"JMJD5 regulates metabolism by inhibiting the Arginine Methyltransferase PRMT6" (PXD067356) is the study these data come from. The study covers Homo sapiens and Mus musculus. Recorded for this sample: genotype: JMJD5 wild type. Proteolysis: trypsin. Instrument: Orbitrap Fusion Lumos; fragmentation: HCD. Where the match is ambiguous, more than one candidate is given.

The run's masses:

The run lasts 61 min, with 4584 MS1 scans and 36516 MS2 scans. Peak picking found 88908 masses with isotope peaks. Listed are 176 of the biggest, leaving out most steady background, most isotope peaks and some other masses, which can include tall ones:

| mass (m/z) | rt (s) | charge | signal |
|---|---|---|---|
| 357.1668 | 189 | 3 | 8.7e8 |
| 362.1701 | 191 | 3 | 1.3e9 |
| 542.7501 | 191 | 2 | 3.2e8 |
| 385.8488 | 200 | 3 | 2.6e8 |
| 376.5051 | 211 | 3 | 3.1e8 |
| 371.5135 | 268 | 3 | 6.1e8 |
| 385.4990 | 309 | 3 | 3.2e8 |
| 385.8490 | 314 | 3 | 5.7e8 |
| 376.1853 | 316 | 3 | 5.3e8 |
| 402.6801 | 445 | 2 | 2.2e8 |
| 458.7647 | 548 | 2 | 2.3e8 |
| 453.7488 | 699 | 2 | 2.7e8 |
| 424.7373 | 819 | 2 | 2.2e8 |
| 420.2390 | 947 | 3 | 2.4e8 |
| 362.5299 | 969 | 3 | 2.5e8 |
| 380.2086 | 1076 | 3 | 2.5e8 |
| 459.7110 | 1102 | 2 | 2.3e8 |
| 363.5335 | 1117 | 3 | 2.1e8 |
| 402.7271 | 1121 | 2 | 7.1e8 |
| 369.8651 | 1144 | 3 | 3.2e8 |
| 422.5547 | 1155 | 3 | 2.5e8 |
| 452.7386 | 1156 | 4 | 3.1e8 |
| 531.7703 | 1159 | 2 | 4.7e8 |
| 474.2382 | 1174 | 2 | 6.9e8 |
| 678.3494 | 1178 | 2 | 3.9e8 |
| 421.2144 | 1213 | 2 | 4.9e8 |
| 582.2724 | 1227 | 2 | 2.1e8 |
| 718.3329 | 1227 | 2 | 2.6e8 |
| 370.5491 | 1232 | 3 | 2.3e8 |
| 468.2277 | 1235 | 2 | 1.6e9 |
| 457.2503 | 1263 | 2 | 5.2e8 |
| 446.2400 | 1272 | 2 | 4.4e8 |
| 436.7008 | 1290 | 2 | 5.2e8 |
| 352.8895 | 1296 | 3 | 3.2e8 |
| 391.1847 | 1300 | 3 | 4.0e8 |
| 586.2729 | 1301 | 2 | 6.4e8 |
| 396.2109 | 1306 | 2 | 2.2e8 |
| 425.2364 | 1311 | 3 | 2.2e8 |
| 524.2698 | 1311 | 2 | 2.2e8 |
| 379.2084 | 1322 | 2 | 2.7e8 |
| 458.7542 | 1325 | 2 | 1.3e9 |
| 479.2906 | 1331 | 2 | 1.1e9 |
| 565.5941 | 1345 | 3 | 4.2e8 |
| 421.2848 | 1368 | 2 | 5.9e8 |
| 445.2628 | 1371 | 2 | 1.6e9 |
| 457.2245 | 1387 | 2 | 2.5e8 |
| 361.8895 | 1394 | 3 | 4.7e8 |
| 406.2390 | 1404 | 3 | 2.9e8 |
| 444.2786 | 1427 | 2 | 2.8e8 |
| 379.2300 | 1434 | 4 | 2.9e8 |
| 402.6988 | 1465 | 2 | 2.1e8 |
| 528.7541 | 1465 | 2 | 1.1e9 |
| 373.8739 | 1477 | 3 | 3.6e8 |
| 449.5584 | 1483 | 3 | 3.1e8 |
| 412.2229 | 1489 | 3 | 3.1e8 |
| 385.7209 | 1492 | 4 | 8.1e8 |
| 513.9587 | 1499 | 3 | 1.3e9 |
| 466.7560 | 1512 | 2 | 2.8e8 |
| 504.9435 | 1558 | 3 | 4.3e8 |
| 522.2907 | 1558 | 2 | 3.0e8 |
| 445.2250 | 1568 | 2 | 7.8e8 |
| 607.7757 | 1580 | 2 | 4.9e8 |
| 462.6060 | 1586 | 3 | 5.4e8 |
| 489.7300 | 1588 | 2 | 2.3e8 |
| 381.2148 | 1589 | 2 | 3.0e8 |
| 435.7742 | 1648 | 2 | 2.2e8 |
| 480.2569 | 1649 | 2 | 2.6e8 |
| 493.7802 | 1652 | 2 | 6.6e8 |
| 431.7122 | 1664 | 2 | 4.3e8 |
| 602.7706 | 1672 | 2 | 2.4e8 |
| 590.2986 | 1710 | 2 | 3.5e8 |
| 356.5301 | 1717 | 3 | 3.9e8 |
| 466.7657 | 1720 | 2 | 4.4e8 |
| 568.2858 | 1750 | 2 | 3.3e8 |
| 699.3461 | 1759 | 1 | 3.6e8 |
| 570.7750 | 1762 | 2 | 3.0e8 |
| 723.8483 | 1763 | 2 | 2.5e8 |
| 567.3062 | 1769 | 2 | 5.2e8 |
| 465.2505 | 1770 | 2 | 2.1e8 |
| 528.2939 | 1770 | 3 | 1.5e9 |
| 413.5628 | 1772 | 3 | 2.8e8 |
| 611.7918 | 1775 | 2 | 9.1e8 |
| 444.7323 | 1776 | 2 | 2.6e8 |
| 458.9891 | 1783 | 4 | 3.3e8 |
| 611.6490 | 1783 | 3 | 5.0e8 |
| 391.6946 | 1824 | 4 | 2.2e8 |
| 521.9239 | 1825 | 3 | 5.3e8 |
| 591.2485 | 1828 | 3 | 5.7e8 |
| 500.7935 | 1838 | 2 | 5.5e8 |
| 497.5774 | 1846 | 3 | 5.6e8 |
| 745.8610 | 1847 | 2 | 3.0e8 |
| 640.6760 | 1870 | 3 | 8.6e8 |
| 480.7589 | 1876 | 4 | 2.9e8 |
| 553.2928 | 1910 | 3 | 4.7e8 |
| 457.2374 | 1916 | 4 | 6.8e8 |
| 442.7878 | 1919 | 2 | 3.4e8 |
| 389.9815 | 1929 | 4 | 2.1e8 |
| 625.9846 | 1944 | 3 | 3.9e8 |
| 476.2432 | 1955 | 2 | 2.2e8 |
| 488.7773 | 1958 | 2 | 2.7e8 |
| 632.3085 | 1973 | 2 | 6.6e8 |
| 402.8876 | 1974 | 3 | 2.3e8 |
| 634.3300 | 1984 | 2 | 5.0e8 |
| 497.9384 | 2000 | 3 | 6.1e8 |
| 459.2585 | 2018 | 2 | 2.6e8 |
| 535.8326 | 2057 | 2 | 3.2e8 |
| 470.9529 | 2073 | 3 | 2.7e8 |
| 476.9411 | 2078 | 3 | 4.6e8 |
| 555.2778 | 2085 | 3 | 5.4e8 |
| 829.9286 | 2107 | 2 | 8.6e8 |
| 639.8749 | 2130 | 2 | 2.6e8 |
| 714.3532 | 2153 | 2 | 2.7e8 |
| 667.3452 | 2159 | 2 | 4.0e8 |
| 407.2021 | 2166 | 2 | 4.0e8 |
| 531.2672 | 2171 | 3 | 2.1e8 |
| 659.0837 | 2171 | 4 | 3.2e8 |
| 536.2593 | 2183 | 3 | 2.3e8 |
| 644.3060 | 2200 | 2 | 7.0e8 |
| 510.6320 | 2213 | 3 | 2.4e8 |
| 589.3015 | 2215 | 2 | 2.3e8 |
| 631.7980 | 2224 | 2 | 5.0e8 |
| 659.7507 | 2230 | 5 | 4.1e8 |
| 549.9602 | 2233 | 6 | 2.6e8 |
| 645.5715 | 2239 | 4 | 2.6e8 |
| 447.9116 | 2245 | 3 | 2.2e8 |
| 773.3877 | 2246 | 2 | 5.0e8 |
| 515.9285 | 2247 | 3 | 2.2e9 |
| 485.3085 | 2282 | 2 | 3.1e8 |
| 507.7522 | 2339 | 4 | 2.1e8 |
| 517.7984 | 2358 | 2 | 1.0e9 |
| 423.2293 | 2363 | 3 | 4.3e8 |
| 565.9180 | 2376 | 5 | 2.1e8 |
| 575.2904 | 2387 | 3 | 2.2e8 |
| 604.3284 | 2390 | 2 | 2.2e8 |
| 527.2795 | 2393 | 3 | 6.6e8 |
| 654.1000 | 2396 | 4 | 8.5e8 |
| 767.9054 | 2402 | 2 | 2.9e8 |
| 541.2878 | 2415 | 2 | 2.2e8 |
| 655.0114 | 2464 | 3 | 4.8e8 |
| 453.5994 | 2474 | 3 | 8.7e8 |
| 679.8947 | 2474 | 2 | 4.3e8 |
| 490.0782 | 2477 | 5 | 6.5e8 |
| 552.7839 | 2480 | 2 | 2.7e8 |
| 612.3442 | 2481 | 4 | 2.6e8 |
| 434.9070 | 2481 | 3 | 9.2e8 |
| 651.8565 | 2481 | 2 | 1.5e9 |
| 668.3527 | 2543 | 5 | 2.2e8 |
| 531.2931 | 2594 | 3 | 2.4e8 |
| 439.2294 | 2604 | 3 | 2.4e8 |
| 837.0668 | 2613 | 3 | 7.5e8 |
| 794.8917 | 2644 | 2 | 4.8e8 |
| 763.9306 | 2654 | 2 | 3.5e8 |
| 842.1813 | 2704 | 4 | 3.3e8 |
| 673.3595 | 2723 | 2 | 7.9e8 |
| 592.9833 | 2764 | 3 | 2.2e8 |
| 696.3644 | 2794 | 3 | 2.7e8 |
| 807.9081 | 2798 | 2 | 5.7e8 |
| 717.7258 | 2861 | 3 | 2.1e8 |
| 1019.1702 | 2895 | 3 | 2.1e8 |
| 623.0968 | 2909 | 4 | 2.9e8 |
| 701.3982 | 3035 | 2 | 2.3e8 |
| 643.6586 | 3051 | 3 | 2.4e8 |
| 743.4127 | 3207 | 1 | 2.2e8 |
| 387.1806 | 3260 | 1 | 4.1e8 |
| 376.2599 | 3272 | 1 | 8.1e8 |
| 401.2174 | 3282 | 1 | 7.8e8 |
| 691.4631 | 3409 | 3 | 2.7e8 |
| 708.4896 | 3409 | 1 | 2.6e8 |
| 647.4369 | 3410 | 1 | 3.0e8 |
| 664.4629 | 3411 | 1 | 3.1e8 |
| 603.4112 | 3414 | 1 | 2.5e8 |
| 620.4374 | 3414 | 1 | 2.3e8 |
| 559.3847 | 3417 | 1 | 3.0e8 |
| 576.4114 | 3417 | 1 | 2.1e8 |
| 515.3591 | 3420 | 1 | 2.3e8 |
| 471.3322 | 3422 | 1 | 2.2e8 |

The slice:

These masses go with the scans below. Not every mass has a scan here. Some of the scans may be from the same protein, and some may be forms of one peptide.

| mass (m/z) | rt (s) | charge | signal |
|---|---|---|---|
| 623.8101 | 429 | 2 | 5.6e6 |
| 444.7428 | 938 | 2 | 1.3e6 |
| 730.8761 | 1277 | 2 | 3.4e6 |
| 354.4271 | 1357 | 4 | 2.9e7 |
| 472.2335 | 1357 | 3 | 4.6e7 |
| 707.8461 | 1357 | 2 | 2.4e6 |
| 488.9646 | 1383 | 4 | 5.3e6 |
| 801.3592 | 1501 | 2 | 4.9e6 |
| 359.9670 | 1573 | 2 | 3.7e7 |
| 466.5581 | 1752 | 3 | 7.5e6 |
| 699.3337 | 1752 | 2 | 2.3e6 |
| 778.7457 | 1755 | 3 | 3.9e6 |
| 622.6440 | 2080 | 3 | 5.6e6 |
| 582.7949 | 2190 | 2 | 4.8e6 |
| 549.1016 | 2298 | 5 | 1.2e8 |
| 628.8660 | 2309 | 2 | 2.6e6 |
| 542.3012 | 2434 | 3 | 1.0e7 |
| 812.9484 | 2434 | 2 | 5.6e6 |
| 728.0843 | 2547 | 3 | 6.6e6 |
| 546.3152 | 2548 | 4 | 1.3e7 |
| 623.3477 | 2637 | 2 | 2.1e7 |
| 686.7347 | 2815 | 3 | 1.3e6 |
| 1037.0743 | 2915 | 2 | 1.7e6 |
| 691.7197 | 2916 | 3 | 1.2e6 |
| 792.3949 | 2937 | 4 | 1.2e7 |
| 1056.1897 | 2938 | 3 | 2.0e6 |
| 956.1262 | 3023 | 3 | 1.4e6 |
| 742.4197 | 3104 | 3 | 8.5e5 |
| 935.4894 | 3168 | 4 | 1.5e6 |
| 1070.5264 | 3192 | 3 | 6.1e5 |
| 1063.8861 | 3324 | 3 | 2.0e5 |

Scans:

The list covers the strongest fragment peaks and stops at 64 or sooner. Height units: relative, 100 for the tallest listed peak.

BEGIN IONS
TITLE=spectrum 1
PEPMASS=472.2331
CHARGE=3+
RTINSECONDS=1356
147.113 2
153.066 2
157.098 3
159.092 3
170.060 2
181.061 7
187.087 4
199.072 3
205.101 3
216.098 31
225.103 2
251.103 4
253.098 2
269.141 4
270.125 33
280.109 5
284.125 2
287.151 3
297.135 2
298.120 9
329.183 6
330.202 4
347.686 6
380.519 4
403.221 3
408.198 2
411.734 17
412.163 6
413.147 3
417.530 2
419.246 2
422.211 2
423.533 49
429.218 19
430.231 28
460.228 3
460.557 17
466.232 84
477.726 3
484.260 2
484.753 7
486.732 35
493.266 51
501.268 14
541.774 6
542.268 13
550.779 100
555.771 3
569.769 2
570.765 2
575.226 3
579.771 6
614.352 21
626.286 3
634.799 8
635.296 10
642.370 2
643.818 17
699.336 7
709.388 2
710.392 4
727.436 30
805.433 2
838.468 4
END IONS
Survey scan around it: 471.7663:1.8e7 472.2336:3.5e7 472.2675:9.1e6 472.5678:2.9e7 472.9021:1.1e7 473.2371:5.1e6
Best match: QWDYYARREK
Conf.: 99%
Alternative assignments: none
Peaks accounted for:
y1 147.113
y5++ 330.202
y6++ 411.734
y7++ 493.266
y8++ 550.779
y9++ 643.818
b9++ 634.799
y5-NH3 642.370
y6-NH3 805.433
y6-NH3++ 403.221
y7-H2O++ 484.260
y7-NH3++ 484.753
y8-H2O++ 541.774
y8-NH3++ 542.268
b2-H2O 297.135
b2-NH3 298.120
b3-H2O 412.163
b3-NH3 413.147
b4-H2O 575.226
b9-NH3++ 626.286
a2 287.151
p-H2O+++ 466.232
imm W 159.092
b9++ M+1 635.296
Probably mixed in: SQILAPGEK, 2+, precursor 471.77. Ions: b2 216.098, b3 329.183, y4 430.231, y5 501.268, y6 614.352, y7 727.436

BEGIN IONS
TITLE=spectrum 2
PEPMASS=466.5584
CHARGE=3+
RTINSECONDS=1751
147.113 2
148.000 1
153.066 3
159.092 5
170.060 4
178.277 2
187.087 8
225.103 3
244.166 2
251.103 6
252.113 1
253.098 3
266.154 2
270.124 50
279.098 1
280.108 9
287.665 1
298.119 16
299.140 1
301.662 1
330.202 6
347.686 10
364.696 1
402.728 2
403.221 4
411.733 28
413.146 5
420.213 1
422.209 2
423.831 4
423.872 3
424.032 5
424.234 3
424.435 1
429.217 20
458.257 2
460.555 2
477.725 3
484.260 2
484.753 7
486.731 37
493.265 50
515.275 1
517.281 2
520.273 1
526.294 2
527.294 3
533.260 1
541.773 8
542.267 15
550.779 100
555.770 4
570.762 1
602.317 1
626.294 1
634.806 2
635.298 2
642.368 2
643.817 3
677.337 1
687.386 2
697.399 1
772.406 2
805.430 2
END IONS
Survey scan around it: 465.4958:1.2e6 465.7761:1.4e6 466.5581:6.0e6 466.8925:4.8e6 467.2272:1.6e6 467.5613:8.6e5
Compared with scan 1, this peptide measures about 17.02 Da lighter. Shared peaks include that scan's y1, y5++, y6++, y7++, y8++ and y9++.
Best match: [Gln->pyro-Glu]-QWDYYARREK
Conf.: 99%
Alternative assignments: none
Peaks accounted for:
y1 147.113
y5++ 330.202
y6++ 411.733
y7++ 493.265
y8++ 550.779
y9++ 643.817
b2 298.119
b3 413.146
y5-NH3 642.368
y6-NH3 805.430
y6-H2O++ 402.728
y6-NH3++ 403.221
y7-H2O++ 484.260
y7-NH3++ 484.753
y8-H2O++ 541.773
y8-NH3++ 542.267
y9-NH3++ 635.298
b2-H2O 280.108
a2 270.124
p-H2O+++ 460.555
int. DY-CO 251.103
int. DY 279.098
imm W 159.092

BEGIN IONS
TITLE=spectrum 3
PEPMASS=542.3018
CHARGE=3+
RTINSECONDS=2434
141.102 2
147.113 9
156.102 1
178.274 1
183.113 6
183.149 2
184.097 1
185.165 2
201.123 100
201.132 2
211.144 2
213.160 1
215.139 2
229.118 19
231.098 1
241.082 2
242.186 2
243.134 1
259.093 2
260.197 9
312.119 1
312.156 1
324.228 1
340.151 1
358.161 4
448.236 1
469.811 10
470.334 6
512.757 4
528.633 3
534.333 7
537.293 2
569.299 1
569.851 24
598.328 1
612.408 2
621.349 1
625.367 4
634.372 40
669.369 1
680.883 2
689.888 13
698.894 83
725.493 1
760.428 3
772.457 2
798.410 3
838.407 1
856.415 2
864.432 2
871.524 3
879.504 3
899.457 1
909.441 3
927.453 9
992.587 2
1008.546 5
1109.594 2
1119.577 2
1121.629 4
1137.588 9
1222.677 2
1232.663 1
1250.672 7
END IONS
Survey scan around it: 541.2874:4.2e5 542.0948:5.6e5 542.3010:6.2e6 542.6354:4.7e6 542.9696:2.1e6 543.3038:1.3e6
Best match: DLEEAEGRLAAPLLK
Conf.: 99%
Alternative assignments: none
Peaks accounted for:
y1 147.113
y2 260.197
y4 470.334
y6 612.408
y7 725.493
y9++ 469.811
y10++ 534.333
y11++ 569.851
y12++ 634.372
y13++ 698.894
b2 229.118
b3 358.161
y2-H2O 242.186
y12-H2O++ 625.367
y13-H2O++ 689.888
b3-H2O 340.151
a2 201.123
int. PL-CO 183.149
int. PL 211.144
int. LE-CO 215.139
int. EE-CO 231.098
int. EE-H2O 241.082
int. LE 243.134
int. EE 259.093
int. PLL 324.228

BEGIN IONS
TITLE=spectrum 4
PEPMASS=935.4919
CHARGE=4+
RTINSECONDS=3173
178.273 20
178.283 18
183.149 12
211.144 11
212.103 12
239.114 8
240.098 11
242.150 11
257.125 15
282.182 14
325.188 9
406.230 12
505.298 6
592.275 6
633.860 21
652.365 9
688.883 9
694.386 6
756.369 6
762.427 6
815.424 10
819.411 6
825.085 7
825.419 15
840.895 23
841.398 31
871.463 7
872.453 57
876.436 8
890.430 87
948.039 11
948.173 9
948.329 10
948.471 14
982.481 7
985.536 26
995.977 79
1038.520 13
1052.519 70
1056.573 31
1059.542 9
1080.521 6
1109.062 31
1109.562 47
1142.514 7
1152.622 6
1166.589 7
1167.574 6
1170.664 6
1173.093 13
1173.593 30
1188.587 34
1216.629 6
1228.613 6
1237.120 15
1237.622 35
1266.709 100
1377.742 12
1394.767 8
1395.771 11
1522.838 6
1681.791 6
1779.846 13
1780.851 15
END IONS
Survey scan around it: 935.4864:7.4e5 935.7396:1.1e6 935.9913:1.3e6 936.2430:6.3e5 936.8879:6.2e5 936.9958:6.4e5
Best match: GQSTDRLLSTEPHEEVPNILQQPLALGYFVSTAK
Conf.: 99%
Alternative assignments: none
Peaks accounted for:
y4 406.230
y5 505.298
y6 652.365
y7 815.424
y8 872.453
y9 985.536
y10 1056.573
y12 1266.709
y12++ 633.860
y13 1394.767
y14 1522.838
b8 871.463
b10 1059.542
b11 1188.587
b15++ 840.895
b16 1779.846
b16++ 890.430
b18++ 995.977
b19++ 1052.519
b20++ 1109.062
b21++ 1173.093
b22++ 1237.120
b22+++ 825.085
y11-NH3 1152.622
y13-NH3 1377.742
y13-H2O++ 688.883
b22-NH3++ 1228.613
int. PL-CO 183.149
int. PL 211.144
int. PN 212.103
int. LQ 242.150
int. QQ 257.125
int. PLA 282.182
int. PNI 325.188
int. PHEEV 592.275
int. PNILQQ 694.386
b22+++ M+1 825.419
b15++ M+1 841.398
b20++ M+1 1109.562
b21++ M+1 1173.593
b22++ M+1 1237.622
y13 M+1 1395.771
b16 M+1 1780.851

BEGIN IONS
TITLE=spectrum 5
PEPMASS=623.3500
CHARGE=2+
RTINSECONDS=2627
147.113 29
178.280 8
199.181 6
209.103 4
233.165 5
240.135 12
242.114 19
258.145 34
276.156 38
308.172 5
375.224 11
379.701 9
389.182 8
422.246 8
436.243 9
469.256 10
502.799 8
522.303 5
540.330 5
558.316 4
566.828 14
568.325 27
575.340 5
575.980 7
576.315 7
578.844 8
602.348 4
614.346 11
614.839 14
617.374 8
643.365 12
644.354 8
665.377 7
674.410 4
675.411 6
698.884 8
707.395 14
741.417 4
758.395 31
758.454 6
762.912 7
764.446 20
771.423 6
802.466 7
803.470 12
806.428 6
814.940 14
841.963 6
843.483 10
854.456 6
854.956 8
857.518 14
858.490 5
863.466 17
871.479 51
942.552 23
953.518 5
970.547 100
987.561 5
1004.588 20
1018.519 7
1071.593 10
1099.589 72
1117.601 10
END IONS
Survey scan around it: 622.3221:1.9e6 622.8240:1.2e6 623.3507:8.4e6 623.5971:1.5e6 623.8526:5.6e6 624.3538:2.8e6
Best match: [Acetyl]-AQFVRNLVEK
Conf.: 99%
Alternative assignments: none
Peaks accounted for:
y1 147.113
y2 276.156
y3 375.224
y5 602.348
y6 758.454
y7 857.518
y8 1004.588
y8++ 502.799
y9++ 566.828
b2 242.114
b3 389.182
b5 644.354
b6 758.395
b6++ 379.701
b7 871.479
b7++ 436.243
b8 970.547
b9 1099.589
y2-H2O 258.145
y8-NH3 987.561
y9-NH3++ 558.316
b7-NH3 854.456
b8-NH3 953.518
a7 843.483
a8 942.552
a9 1071.593
p-H2O++ 614.346
p-NH3++ 614.839

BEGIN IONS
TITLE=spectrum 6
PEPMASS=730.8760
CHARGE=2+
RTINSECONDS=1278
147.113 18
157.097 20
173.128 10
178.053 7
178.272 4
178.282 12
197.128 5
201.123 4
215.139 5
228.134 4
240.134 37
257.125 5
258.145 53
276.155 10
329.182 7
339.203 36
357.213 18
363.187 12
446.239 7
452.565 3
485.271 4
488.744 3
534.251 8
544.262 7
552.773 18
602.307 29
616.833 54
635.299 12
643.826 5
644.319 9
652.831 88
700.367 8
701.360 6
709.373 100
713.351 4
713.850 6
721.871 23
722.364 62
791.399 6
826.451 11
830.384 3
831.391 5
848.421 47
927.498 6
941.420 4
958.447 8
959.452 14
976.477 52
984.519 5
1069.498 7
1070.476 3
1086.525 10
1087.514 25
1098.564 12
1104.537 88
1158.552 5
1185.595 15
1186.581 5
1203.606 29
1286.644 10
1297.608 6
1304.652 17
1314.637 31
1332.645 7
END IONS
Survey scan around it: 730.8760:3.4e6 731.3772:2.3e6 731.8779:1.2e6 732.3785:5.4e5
Best match: [Carbamyl]-ITVQQGRTGNSEK
Conf.: 80%
Alternative assignments: something else (20%)
Peaks accounted for:
y1 147.113
y2 276.155
y3 363.187
y5 534.251
y6 635.299
y7 791.399
y8 848.421
y9 976.477
y9++ 488.744
y10 1104.537
y10++ 552.773
y11 1203.606
y11++ 602.307
y12 1304.652
y12++ 652.831
b1 157.097
b2 258.145
b3 357.213
b4 485.271
b7 826.451
b8 927.498
b9 984.519
b10 1098.564
b11 1185.595
b12 1314.637
y8-NH3 831.391
y9-NH3 959.452
y10-H2O 1086.525
y10-NH3 1087.514
y10-NH3++ 544.262
y11-NH3 1186.581
y12-H2O 1286.644
y12-H2O++ 643.826
y12-NH3++ 644.319
b2-H2O 240.134
b3-H2O 339.203
b12-NH3 1297.608
p-H2O++ 721.871
p-NH3++ 722.364
int. TV-CO 173.128
int. TV 201.123
int. VQ 228.134
int. QQ 257.125
int. TVQ 329.182

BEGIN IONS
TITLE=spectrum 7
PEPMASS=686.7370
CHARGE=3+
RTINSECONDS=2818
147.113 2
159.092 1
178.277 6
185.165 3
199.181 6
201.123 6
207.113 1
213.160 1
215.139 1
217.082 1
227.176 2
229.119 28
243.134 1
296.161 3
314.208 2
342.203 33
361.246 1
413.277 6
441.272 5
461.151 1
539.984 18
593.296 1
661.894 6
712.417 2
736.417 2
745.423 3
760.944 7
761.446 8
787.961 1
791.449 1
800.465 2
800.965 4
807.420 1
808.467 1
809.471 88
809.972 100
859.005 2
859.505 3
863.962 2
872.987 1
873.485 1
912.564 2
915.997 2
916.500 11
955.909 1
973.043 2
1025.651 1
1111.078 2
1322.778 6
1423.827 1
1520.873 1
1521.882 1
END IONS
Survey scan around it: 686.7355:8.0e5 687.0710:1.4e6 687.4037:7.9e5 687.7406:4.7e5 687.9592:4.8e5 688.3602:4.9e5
Best match: VELVPPTPAEIPRAIQSLK
Conf.: 99%
Alternative assignments: none
Peaks accounted for:
y1 147.113
y8 912.564
y9 1025.651
y12 1322.778
y12++ 661.894
y13 1423.827
y13++ 712.417
y14 1520.873
y14++ 760.944
y15++ 809.471
y16++ 859.005
b2 229.119
b3 342.203
b4 441.272
y15-H2O++ 800.465
y15-NH3++ 800.965
a2 201.123
a3 314.208
a4 413.277
int. LV-CO 185.165
int. LV 213.160
int. EL-CO 215.139
int. EL 243.134
int. PPT 296.161
int. PPTPAE 593.296
y14++ M+1 761.446
y15++ M+1 809.972
y16++ M+1 859.505
y14 M+1 1521.882

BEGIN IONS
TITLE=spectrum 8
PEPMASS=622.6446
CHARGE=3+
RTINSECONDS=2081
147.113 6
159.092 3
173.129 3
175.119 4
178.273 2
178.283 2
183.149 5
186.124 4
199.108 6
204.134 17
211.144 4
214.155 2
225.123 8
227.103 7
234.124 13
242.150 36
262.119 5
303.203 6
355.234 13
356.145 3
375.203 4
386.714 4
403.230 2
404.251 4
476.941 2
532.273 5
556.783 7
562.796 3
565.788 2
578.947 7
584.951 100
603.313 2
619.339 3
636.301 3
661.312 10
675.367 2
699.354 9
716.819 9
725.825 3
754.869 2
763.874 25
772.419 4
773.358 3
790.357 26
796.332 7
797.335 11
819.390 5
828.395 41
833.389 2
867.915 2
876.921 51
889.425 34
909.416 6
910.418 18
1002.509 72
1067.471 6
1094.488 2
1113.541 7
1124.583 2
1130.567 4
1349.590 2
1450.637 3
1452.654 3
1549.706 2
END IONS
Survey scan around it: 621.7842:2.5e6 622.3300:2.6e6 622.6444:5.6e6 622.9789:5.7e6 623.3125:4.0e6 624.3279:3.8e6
Best match: LPEEC[Carbamidomethyl]IYRQSWTVGK
Conf.: 99%
Alternative assignments: none
Peaks accounted for:
y1 147.113
y2 204.134
y3 303.203
y4 404.251
y9 1124.583
y9++ 562.796
y10++ 619.339
y11++ 699.354
y12++ 763.874
y13++ 828.395
y14++ 876.921
y14+++ 584.951
b2 211.144
y2-H2O 186.124
y12-H2O++ 754.869
y13-H2O++ 819.390
y14-H2O++ 867.915
b12-H2O++ 773.358
a2 183.149
int. PEE 356.145
imm W 159.092

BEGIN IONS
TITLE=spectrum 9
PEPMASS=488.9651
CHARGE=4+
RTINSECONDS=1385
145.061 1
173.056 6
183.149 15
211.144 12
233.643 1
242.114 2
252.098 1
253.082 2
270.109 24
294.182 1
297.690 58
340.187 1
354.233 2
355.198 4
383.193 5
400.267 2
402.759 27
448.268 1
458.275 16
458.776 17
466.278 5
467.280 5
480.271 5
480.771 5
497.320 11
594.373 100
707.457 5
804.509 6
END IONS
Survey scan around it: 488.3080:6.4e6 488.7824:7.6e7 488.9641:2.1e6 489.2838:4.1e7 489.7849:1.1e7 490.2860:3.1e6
Best match: FSSVSDGFNSDSTSHHGGK
Conf.: 60%
Alternative assignments: something else (40%)
Peaks accounted for: -

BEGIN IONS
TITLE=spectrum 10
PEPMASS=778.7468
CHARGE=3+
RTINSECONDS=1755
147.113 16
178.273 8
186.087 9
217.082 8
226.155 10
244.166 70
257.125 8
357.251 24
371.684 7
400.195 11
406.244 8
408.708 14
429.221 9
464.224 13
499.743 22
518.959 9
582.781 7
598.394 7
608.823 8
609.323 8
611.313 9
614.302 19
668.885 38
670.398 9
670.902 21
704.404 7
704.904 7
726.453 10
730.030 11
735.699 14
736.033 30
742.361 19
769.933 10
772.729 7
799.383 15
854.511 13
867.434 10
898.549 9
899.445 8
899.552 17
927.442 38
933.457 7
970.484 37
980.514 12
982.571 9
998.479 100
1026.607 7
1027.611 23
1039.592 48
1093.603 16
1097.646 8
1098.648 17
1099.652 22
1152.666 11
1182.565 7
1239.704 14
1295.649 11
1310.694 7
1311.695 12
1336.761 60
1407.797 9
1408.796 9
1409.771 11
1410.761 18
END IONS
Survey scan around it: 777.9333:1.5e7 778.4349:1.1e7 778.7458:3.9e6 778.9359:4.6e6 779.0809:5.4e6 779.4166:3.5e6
Best match: SRNAGQQGQAPSLGQQQQILPK
Conf.: 99%
Alternative assignments: none
Peaks accounted for:
y1 147.113
y2 244.166
y3 357.251
y5 598.394
y6 726.453
y7 854.511
y8 982.571
y9 1039.592
y10 1152.666
y11 1239.704
y12 1336.761
y12++ 668.885
y13 1407.797
y13++ 704.404
b4 429.221
b6 614.302
b7 742.361
b7++ 371.684
b8 799.383
b8++ 400.195
b9 927.442
b9++ 464.224
b10 998.479
b10++ 499.743
b12 1182.565
b13 1295.649
y2-H2O 226.155
y19-NH3++ 980.514
b12-H2O++ 582.781
a9 899.445
a10 970.484
int. NA 186.087
int. QQ 257.125
int. PSLGQQ 611.313
y13++ M+1 704.904
y13 M+1 1408.796

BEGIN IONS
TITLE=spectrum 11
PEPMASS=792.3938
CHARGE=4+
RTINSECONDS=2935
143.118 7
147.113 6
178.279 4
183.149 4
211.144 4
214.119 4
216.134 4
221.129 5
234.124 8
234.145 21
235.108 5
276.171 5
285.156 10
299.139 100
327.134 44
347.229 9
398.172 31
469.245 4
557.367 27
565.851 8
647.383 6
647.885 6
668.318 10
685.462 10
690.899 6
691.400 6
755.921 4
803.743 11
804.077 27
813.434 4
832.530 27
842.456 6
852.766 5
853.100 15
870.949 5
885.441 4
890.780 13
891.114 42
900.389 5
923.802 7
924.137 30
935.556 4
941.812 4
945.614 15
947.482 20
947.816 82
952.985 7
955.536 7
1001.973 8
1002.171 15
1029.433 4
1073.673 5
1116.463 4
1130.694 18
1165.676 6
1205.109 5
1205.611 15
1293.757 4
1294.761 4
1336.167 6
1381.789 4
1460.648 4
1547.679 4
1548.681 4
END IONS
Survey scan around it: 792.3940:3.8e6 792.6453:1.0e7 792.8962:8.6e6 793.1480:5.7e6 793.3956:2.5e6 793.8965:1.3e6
Best match: YYAVNFPMRDGIDDESYGQIFKPIISK
Conf.: 99%
Alternative assignments: none
Peaks accounted for:
y1 147.113
y2 234.145
y3 347.229
y5 557.367
y6 685.462
y7 832.530
y8 945.614
y9 1073.673
y10 1130.694
y10++ 565.851
y11 1293.757
y11++ 647.383
y12++ 690.899
y21++ 1205.109
y21+++ 803.743
y22+++ 852.766
y23+++ 890.780
y24+++ 923.802
y25+++ 947.482
b2 327.134
b3 398.172
y2-H2O 216.134
a2 299.139
int. PI-CO 183.149
int. PI 211.144
int. VN 214.119
int. YA 235.108
int. FK 276.171
int. AVN 285.156
y11++ M+1 647.885
y12++ M+1 691.400
y21+++ M+1 804.077
y22+++ M+1 853.100
y11 M+1 1294.761

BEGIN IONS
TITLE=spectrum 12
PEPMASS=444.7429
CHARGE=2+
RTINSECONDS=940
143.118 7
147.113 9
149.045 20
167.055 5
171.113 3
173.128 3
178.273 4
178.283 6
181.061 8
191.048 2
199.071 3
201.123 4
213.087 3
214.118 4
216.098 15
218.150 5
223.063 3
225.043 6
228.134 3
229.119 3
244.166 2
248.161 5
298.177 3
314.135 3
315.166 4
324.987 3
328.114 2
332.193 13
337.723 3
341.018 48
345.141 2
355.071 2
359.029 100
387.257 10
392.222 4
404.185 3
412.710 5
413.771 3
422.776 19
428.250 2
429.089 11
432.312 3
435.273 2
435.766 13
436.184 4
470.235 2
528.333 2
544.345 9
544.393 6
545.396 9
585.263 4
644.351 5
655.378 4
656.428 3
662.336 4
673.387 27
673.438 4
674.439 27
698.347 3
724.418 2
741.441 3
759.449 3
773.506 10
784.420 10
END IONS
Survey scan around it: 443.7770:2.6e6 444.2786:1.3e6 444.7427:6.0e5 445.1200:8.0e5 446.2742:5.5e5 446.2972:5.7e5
Best match: SQEVINAK
Conf.: 75%
Alternative assignments: something else (25%)
Peaks accounted for:
y1 147.113
y2 218.150
y3 332.193
y5 544.345
y6 673.387
b2 216.098
b3 345.141
y2-NH3 201.123
y3-NH3 315.166
y4-NH3 428.250
y6-H2O 655.378
y7-NH3 784.420
y7-H2O++ 392.222
b2-NH3 199.071
b3-NH3 328.114

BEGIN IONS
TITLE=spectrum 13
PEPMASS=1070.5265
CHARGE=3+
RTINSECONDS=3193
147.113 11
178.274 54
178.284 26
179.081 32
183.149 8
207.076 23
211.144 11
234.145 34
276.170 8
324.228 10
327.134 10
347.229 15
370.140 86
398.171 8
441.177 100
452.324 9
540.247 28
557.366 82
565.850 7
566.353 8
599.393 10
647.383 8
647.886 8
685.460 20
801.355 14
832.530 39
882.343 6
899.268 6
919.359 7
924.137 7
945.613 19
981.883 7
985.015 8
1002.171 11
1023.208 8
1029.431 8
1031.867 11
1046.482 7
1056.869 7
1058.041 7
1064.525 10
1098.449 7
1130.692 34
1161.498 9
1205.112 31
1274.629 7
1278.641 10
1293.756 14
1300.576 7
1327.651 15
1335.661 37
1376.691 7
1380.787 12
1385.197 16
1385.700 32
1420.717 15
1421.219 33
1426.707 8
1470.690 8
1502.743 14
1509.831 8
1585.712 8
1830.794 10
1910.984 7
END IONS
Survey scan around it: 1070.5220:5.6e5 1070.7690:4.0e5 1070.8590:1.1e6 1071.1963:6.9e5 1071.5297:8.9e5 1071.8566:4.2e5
Compared with scan 11, this peptide measures about 43.01 Da heavier. Shared peaks include that scan's y6, y7, y8, y10, y10++, y11, y11++ and y21++. Moved by the same mass: scan 11's b2 to 370.140, b3 to 441.177.
Best match: [Carbamyl]-YYAVNFPMRDGIDDESYGQIFKPIISK
Conf.: 90%
Alternative assignments: none
Peaks accounted for:
y1 147.113
y2 234.145
y3 347.229
y5 557.366
y6 685.460
y7 832.530
y8 945.613
y10 1130.692
y10++ 565.850
y11 1293.756
y11++ 647.383
y12 1380.787
y13 1509.831
y21++ 1205.112
y22++ 1278.641
y23++ 1335.661
y24++ 1385.197
y25++ 1420.717
b1 207.076
b2 370.140
b3 441.177
b4 540.247
b6 801.355
b10 1300.576
b12 1470.690
b13 1585.712
y24-NH3++ 1376.691
a1 179.081
p-H2O+++ 1064.525
int. PI-CO 183.149
int. PI 211.144
int. FK 276.170
int. PII 324.228
int. KPII 452.324
y10++ M+1 566.353
y11++ M+1 647.886
y24++ M+1 1385.700
y25++ M+1 1421.219

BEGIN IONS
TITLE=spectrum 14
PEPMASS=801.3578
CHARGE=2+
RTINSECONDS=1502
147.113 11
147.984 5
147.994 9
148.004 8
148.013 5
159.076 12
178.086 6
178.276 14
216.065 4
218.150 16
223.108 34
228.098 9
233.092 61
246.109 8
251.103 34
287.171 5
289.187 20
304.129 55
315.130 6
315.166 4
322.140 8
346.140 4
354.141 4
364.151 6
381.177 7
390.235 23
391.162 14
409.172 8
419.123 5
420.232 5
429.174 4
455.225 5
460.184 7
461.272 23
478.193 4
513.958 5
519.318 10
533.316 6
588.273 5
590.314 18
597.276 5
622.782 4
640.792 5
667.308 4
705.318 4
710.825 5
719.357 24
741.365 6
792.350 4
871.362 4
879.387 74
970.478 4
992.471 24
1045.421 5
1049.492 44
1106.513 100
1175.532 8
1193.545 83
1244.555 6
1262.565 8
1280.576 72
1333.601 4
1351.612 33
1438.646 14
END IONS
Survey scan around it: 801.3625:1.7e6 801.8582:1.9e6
Best match: YSASSGGLC[Carbamidomethyl]EEATAAK
Conf.: 99%
Alternative assignments: none
Peaks accounted for:
y1 147.113
y2 218.150
y3 289.187
y4 390.235
y5 461.272
y6 590.314
y7 719.357
y8 879.387
y9 992.471
y10 1049.492
y11 1106.513
y12 1193.545
y12++ 597.276
y13 1280.576
y13++ 640.792
y14 1351.612
y15 1438.646
b2 251.103
b3 322.140
b4 409.172
y12-H2O 1175.532
y12-H2O++ 588.273
y13-H2O 1262.565
y14-H2O 1333.601
y14-H2O++ 667.308
y15-H2O++ 710.825
b2-H2O 233.092
b3-H2O 304.129
b4-H2O 391.162
b5-H2O 478.193
b8-H2O 705.318
a2 223.108
a4 381.177
p-H2O++ 792.350
int. SA 159.076
int. SAS-H2O 228.098
int. SAS 246.109
int. SGGL 315.166
int. C[Carbamidomethyl]EE 419.123
int. GLC[Carbamidomethyl]E 460.184

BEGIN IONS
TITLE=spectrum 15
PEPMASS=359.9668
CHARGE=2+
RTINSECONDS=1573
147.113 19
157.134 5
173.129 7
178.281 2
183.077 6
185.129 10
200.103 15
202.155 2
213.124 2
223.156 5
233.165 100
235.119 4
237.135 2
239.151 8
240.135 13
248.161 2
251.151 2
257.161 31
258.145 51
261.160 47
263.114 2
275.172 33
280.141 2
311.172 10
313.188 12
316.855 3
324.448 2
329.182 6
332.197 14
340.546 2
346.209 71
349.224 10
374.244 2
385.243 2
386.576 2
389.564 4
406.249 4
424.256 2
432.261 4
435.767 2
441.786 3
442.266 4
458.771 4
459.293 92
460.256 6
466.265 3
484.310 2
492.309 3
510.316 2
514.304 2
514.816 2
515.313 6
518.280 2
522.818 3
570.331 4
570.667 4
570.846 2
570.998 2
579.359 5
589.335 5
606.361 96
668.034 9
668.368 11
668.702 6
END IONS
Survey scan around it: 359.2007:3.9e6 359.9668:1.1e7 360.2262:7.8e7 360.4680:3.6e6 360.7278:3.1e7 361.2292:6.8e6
Best match: unidentified

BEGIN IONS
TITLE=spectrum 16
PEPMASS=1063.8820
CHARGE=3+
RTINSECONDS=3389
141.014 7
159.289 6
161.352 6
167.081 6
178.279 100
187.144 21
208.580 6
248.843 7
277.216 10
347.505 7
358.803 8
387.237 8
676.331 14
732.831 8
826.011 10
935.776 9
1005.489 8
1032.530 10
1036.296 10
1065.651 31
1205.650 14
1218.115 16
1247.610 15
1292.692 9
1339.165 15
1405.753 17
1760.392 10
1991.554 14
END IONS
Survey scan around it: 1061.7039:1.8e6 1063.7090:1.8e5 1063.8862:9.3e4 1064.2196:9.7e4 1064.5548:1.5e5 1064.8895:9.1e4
Best match: TLQGLEIELQ[Deamidated]SQLSMKAALEDTLAETEAR
Conf.: 35%
Alternative assignments: TLQGLEIELQSQLSMKAALEDTLAETEAR picked at isotope +1 (20%); TLQGLEIELQSQ[Deamidated]LSMKAALEDTLAETEAR (5%); something else (40%)
Deamidation and a 13C precursor both add about 1 Da.
Peaks accounted for, taking the likeliest candidate:
y6 676.331
y9 1005.489
y11 1247.610
y19++ 1032.530
y22++ 1218.115
y24++ 1339.165
a2 187.144

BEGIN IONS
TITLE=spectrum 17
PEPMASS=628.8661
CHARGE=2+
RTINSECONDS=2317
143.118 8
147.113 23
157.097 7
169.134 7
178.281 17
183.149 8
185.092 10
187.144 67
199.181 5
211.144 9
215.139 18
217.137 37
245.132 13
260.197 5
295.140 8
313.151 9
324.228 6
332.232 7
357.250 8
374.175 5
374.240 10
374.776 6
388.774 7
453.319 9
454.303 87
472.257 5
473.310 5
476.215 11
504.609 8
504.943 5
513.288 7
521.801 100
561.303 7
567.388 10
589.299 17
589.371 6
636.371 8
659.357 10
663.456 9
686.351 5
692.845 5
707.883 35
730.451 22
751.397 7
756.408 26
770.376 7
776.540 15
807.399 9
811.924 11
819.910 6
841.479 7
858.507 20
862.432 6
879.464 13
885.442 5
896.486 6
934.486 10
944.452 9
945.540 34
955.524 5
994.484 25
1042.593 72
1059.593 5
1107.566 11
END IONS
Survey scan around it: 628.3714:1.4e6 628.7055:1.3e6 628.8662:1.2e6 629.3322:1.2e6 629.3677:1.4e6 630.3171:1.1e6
Best match: TLPSQYLPPIK
Conf.: 99%
Alternative assignments: none
Peaks accounted for:
y1 147.113
y2 260.197
y3 357.250
y4 454.303
y5 567.388
y6 730.451
y7 858.507
y8 945.540
y9 1042.593
y9++ 521.801
b2 215.139
y7-NH3 841.479
y9-NH3++ 513.288
a2 187.144
int. PS-CO 157.097
int. LP-CO 183.149
int. PS 185.092
int. LP 211.144
int. PSQ-H2O 295.140
int. PSQ 313.151
int. PSQY 476.215
int. PSQYL 589.299
int. PSQYLP 686.351

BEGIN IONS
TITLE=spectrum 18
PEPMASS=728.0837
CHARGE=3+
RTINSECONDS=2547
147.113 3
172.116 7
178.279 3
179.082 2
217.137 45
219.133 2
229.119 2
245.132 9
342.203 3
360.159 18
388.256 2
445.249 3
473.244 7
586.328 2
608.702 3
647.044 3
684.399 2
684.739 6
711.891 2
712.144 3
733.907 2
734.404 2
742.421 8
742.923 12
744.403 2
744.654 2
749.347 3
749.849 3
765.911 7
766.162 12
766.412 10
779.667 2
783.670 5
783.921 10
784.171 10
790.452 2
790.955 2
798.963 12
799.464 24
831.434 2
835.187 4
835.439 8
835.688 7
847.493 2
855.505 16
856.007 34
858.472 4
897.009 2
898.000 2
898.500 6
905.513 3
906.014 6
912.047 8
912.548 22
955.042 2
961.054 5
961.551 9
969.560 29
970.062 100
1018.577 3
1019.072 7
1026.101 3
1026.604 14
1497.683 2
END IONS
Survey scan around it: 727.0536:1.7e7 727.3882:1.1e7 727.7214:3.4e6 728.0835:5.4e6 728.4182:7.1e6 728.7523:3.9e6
Best match: MIDLIIPRGSSQLVRDIQK
Conf.: 90%
Alternative assignments: none
Peaks accounted for:
y1 147.113
y3 388.256
y13++ 742.421
y14++ 798.963
y15++ 855.505
y16++ 912.047
y17++ 969.560
y18++ 1026.101
b2 245.132
b3 360.159
b4 473.244
b5 586.328
b16++ 898.000
b18++ 1018.577
y13-NH3++ 733.907
y14-NH3++ 790.452
y17-NH3++ 961.054
a2 217.137
a4 445.249
int. IDL 342.203
y13-NH3++ M+1 734.404
y13++ M+1 742.923
y14-NH3++ M+1 790.955
y17-NH3++ M+1 961.551

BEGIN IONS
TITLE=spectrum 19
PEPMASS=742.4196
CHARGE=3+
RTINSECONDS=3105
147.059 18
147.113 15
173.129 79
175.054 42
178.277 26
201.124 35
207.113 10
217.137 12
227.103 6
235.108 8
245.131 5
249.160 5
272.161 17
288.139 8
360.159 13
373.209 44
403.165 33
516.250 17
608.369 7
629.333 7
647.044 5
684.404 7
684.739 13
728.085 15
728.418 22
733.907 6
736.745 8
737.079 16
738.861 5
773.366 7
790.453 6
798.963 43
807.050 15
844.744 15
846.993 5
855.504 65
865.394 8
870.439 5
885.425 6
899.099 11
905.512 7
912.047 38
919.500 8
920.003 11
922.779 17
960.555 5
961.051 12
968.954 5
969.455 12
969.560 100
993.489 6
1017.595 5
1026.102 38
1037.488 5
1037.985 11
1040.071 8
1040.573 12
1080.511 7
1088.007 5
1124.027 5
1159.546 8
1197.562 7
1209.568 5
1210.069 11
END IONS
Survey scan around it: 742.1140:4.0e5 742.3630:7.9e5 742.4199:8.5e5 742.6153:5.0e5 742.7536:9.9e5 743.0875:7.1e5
Best match: [Carbamyl]-MIDLIIPRGSSQLVRDIQK
Conf.: 40%
Alternative assignments: something else (60%)
Peaks accounted for:
y1 147.113
y14++ 798.963
y15++ 855.504
y16++ 912.047
y16+++ 608.369
y17++ 969.560
y18++ 1026.102
y18+++ 684.404
b1 175.054
b2 288.139
b3 403.165
b4 516.250
b5 629.333
b16++ 919.500
b18++ 1040.071
y13-NH3++ 733.907
y14-NH3++ 790.453
y15-NH3++ 846.993
y17-H2O++ 960.555
y17-NH3++ 961.051
y18-NH3++ 1017.595
a1 147.059
p-NH3+++ 736.745
y18+++ M+1 684.739
p-NH3+++ M+1 737.079
b16++ M+1 920.003
b18++ M+1 1040.573

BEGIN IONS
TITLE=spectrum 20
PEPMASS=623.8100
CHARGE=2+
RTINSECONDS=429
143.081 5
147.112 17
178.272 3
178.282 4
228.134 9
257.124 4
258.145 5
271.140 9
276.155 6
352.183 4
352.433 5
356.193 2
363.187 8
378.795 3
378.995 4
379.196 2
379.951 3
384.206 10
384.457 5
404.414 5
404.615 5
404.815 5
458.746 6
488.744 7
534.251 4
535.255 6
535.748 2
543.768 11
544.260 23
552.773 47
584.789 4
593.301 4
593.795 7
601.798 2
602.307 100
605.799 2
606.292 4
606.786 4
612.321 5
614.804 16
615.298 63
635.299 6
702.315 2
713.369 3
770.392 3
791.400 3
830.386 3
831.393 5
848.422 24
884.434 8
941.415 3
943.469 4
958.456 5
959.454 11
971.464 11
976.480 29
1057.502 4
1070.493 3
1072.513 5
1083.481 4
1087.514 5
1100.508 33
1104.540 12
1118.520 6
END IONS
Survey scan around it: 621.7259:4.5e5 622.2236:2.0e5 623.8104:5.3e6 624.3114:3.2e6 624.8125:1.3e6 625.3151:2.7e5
Best match: [Carbamyl]-VQQGRTGNSEK
Conf.: 90%
Alternative assignments: none
Peaks accounted for:
y1 147.112
y2 276.155
y3 363.187
y5 534.251
y6 635.299
y7 791.400
y8 848.422
y9 976.480
y9++ 488.744
y10 1104.540
y10++ 552.773
b1 143.081
b2 271.140
b5 612.321
b6 713.369
b7 770.392
b8 884.434
b9 971.464
b10 1100.508
y2-H2O 258.145
y8-NH3 831.393
y9-NH3 959.454
y10-NH3 1087.514
y10-H2O++ 543.768
y10-NH3++ 544.260
b10-NH3 1083.481
a9 943.469
a10 1072.513
p-H2O++ 614.804
p-NH3++ 615.298
int. QQ 257.124

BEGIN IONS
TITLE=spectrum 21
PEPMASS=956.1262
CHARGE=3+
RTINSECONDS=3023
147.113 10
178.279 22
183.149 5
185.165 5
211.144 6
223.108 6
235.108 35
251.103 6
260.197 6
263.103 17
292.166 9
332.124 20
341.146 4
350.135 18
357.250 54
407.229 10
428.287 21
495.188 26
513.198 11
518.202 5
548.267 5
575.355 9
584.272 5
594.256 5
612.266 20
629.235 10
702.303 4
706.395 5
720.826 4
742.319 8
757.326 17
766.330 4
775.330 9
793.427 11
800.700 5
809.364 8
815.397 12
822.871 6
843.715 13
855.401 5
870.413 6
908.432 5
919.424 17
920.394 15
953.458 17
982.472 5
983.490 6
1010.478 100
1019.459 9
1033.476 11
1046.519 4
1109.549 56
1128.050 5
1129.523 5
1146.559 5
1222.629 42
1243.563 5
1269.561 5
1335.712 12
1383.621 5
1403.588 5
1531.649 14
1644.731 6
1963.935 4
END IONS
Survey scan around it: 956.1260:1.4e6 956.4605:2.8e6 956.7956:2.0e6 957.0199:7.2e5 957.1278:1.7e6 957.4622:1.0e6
Best match: DFSYVYKPENC[Carbamidomethyl]QILVGC[Carbamidomethyl]SMFAPLK
Conf.: 99%
Alternative assignments: none
Peaks accounted for:
y1 147.113
y2 260.197
y3 357.250
y4 428.287
y5 575.355
y6 706.395
y7 793.427
y8 953.458
y9 1010.478
y10 1109.549
y11 1222.629
y12 1335.712
y17 1963.935
y17++ 982.472
y18++ 1046.519
y19++ 1128.050
b2 263.103
b3 350.135
b4 513.198
b5 612.266
b6 775.330
b9 1129.523
b10 1243.563
b11 1403.588
b11++ 702.303
b12 1531.649
b12++ 766.330
b13 1644.731
b13++ 822.871
b3-H2O 332.124
b4-H2O 495.188
b5-H2O 594.256
b6-H2O 757.326
b14-H2O++ 870.413
a2 235.108
a5 584.272
int. PL-CO 183.149
int. PL 211.144
int. SY-CO 223.108
int. SY 251.103
int. YK 292.166
int. PEN 341.146
int. PENC[Carbamidomethyl]Q 629.235
int. PENC[Carbamidomethyl]QI 742.319

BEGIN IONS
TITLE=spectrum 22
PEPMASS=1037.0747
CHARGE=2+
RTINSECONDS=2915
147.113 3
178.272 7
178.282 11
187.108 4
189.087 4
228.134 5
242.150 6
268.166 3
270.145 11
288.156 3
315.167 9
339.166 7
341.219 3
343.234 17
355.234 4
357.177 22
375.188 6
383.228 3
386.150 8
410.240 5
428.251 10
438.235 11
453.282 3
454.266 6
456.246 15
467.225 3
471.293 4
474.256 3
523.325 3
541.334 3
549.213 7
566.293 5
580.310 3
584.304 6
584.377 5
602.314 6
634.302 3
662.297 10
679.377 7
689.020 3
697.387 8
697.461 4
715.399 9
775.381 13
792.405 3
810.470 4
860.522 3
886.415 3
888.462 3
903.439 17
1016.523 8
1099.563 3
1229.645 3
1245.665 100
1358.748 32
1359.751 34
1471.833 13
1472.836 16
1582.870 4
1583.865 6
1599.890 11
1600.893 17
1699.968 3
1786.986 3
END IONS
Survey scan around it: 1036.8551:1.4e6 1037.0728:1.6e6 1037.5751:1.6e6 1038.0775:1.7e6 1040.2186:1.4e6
Best match: STVSVQIIPC[Carbamidomethyl]QYLLQPVK
Conf.: 99%
Alternative assignments: none
Peaks accounted for:
y1 147.113
y3 343.234
y4 471.293
y5 584.377
y6 697.461
y7 860.522
y10 1245.665
y11 1358.748
y12 1471.833
y13 1599.890
b2 189.087
b3 288.156
b4 375.188
b5 474.256
b6 602.314
b7 715.399
y4-H2O 453.282
y4-NH3 454.266
y9-NH3++ 566.293
y13-NH3 1582.870
b3-H2O 270.145
b4-H2O 357.177
b5-H2O 456.246
b6-H2O 584.304
b7-H2O 697.387
b8-H2O 810.470
int. VS 187.108
int. VQ 228.134
int. QI 242.150
int. SVQ 315.167
int. VQI 341.219
int. QII 355.234
int. PC[Carbamidomethyl]Q 386.150
int. SVQI 428.251
int. PC[Carbamidomethyl]QY 549.213
int. PC[Carbamidomethyl]QYL 662.297
int. PC[Carbamidomethyl]QYLL 775.381
y11 M+1 1359.751
y12 M+1 1472.836
y13-NH3 M+1 1583.865
y13 M+1 1600.893

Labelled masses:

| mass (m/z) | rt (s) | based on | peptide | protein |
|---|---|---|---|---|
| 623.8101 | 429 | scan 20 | [Carbamyl]-VQQGRTGNSEK | FIP1L1 |
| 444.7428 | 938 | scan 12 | SQEVINAK (uncertain) | - |
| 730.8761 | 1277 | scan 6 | [Carbamyl]-ITVQQGRTGNSEK (uncertain) | a variant or close relative of FIP1L1, if the peptide is right |
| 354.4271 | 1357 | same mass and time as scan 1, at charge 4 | QWDYYARREK | FIP1L1 |
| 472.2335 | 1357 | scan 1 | QWDYYARREK | FIP1L1 |
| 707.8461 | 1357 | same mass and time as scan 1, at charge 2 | QWDYYARREK | FIP1L1 |
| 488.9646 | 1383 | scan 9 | FSSVSDGFNSDSTSHHGGK (uncertain) | MED13, if the peptide is right |
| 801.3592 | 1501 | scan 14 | YSASSGGLC[Carbamidomethyl]EEATAAK | MED13 |
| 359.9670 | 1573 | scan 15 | unlabelled | - |
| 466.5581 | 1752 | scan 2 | [Gln->pyro-Glu]-QWDYYARREK | FIP1L1 |
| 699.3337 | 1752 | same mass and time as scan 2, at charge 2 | [Gln->pyro-Glu]-QWDYYARREK | FIP1L1 |
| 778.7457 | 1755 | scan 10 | SRNAGQQGQAPSLGQQQQILPK | MED13 |
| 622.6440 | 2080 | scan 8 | LPEEC[Carbamidomethyl]IYRQSWTVGK | MED13 |
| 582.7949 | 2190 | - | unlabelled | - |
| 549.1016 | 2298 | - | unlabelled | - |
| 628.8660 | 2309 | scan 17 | TLPSQYLPPIK | MED13 |
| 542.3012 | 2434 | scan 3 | DLEEAEGRLAAPLLK | ALDH18A1 |
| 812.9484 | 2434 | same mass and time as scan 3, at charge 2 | DLEEAEGRLAAPLLK | ALDH18A1 |
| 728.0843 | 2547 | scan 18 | MIDLIIPRGSSQLVRDIQK | ALDH18A1 |
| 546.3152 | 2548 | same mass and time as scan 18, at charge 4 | MIDLIIPRGSSQLVRDIQK | ALDH18A1 |
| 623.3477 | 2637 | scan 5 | [Acetyl]-AQFVRNLVEK | ATP5MG |
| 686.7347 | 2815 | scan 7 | VELVPPTPAEIPRAIQSLK | ATP5MG (or a close relative) |
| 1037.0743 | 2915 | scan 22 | STVSVQIIPC[Carbamidomethyl]QYLLQPVK | MED13 |
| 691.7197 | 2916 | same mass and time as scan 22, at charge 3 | STVSVQIIPC[Carbamidomethyl]QYLLQPVK | MED13 |
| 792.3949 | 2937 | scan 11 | YYAVNFPMRDGIDDESYGQIFKPIISK | HDAC2 |
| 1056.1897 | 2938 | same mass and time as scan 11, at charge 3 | YYAVNFPMRDGIDDESYGQIFKPIISK | HDAC2 |
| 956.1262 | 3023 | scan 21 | DFSYVYKPENC[Carbamidomethyl]QILVGC[Carbamidomethyl]SMFAPLK | MED13 |
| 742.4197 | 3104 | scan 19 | [Carbamyl]-MIDLIIPRGSSQLVRDIQK (only a guess) | ALDH18A1, if the peptide is right |
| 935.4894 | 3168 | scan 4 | GQSTDRLLSTEPHEEVPNILQQPLALGYFVSTAK | MED13 |
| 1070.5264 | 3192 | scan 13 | [Carbamyl]-YYAVNFPMRDGIDDESYGQIFKPIISK | HDAC2 |
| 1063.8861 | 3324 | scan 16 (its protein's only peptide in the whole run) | TLQGLEIELQ[Deamidated]SQLSMKAALEDTLAETEAR (only a guess) | KRT19 (or a close relative), if the peptide is right (rests on one peptide) |

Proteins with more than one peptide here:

- Scans 1, 2 and 20: 2 peptides of Pre-mRNA 3'-end-processing factor FIP1 (FIP1L1, Q6UN15). These scans cover residues 236-246 and 450-459 of its 594 residues. Scan 6 may belong here too.
- Scans 3 and 18: 2 peptides of Delta-1-pyrroline-5-carboxylate synthase (ALDH18A1, P54886). These scans cover residues 410-424 and 551-569 of its 795 residues. Scan 19 may belong here too.
- Scans 4, 8, 10, 14, 17, 21 and 22: 7 peptides of Mediator of RNA polymerase II transcription subunit 13 (MED13, Q9UHV7). These scans cover residues 394-409, 434-455, 898-947, 1683-1700 and 2040-2073 of its 2174 residues. Scan 9 may belong here too.
- Scans 5 and 7: 2 peptides of ATP synthase F(0) complex subunit g, mitochondrial (ATP5MG, O75964). These scans cover residues 2-11 and 36-54 of its 103 residues. 1 of the peptides could also come from a close relative.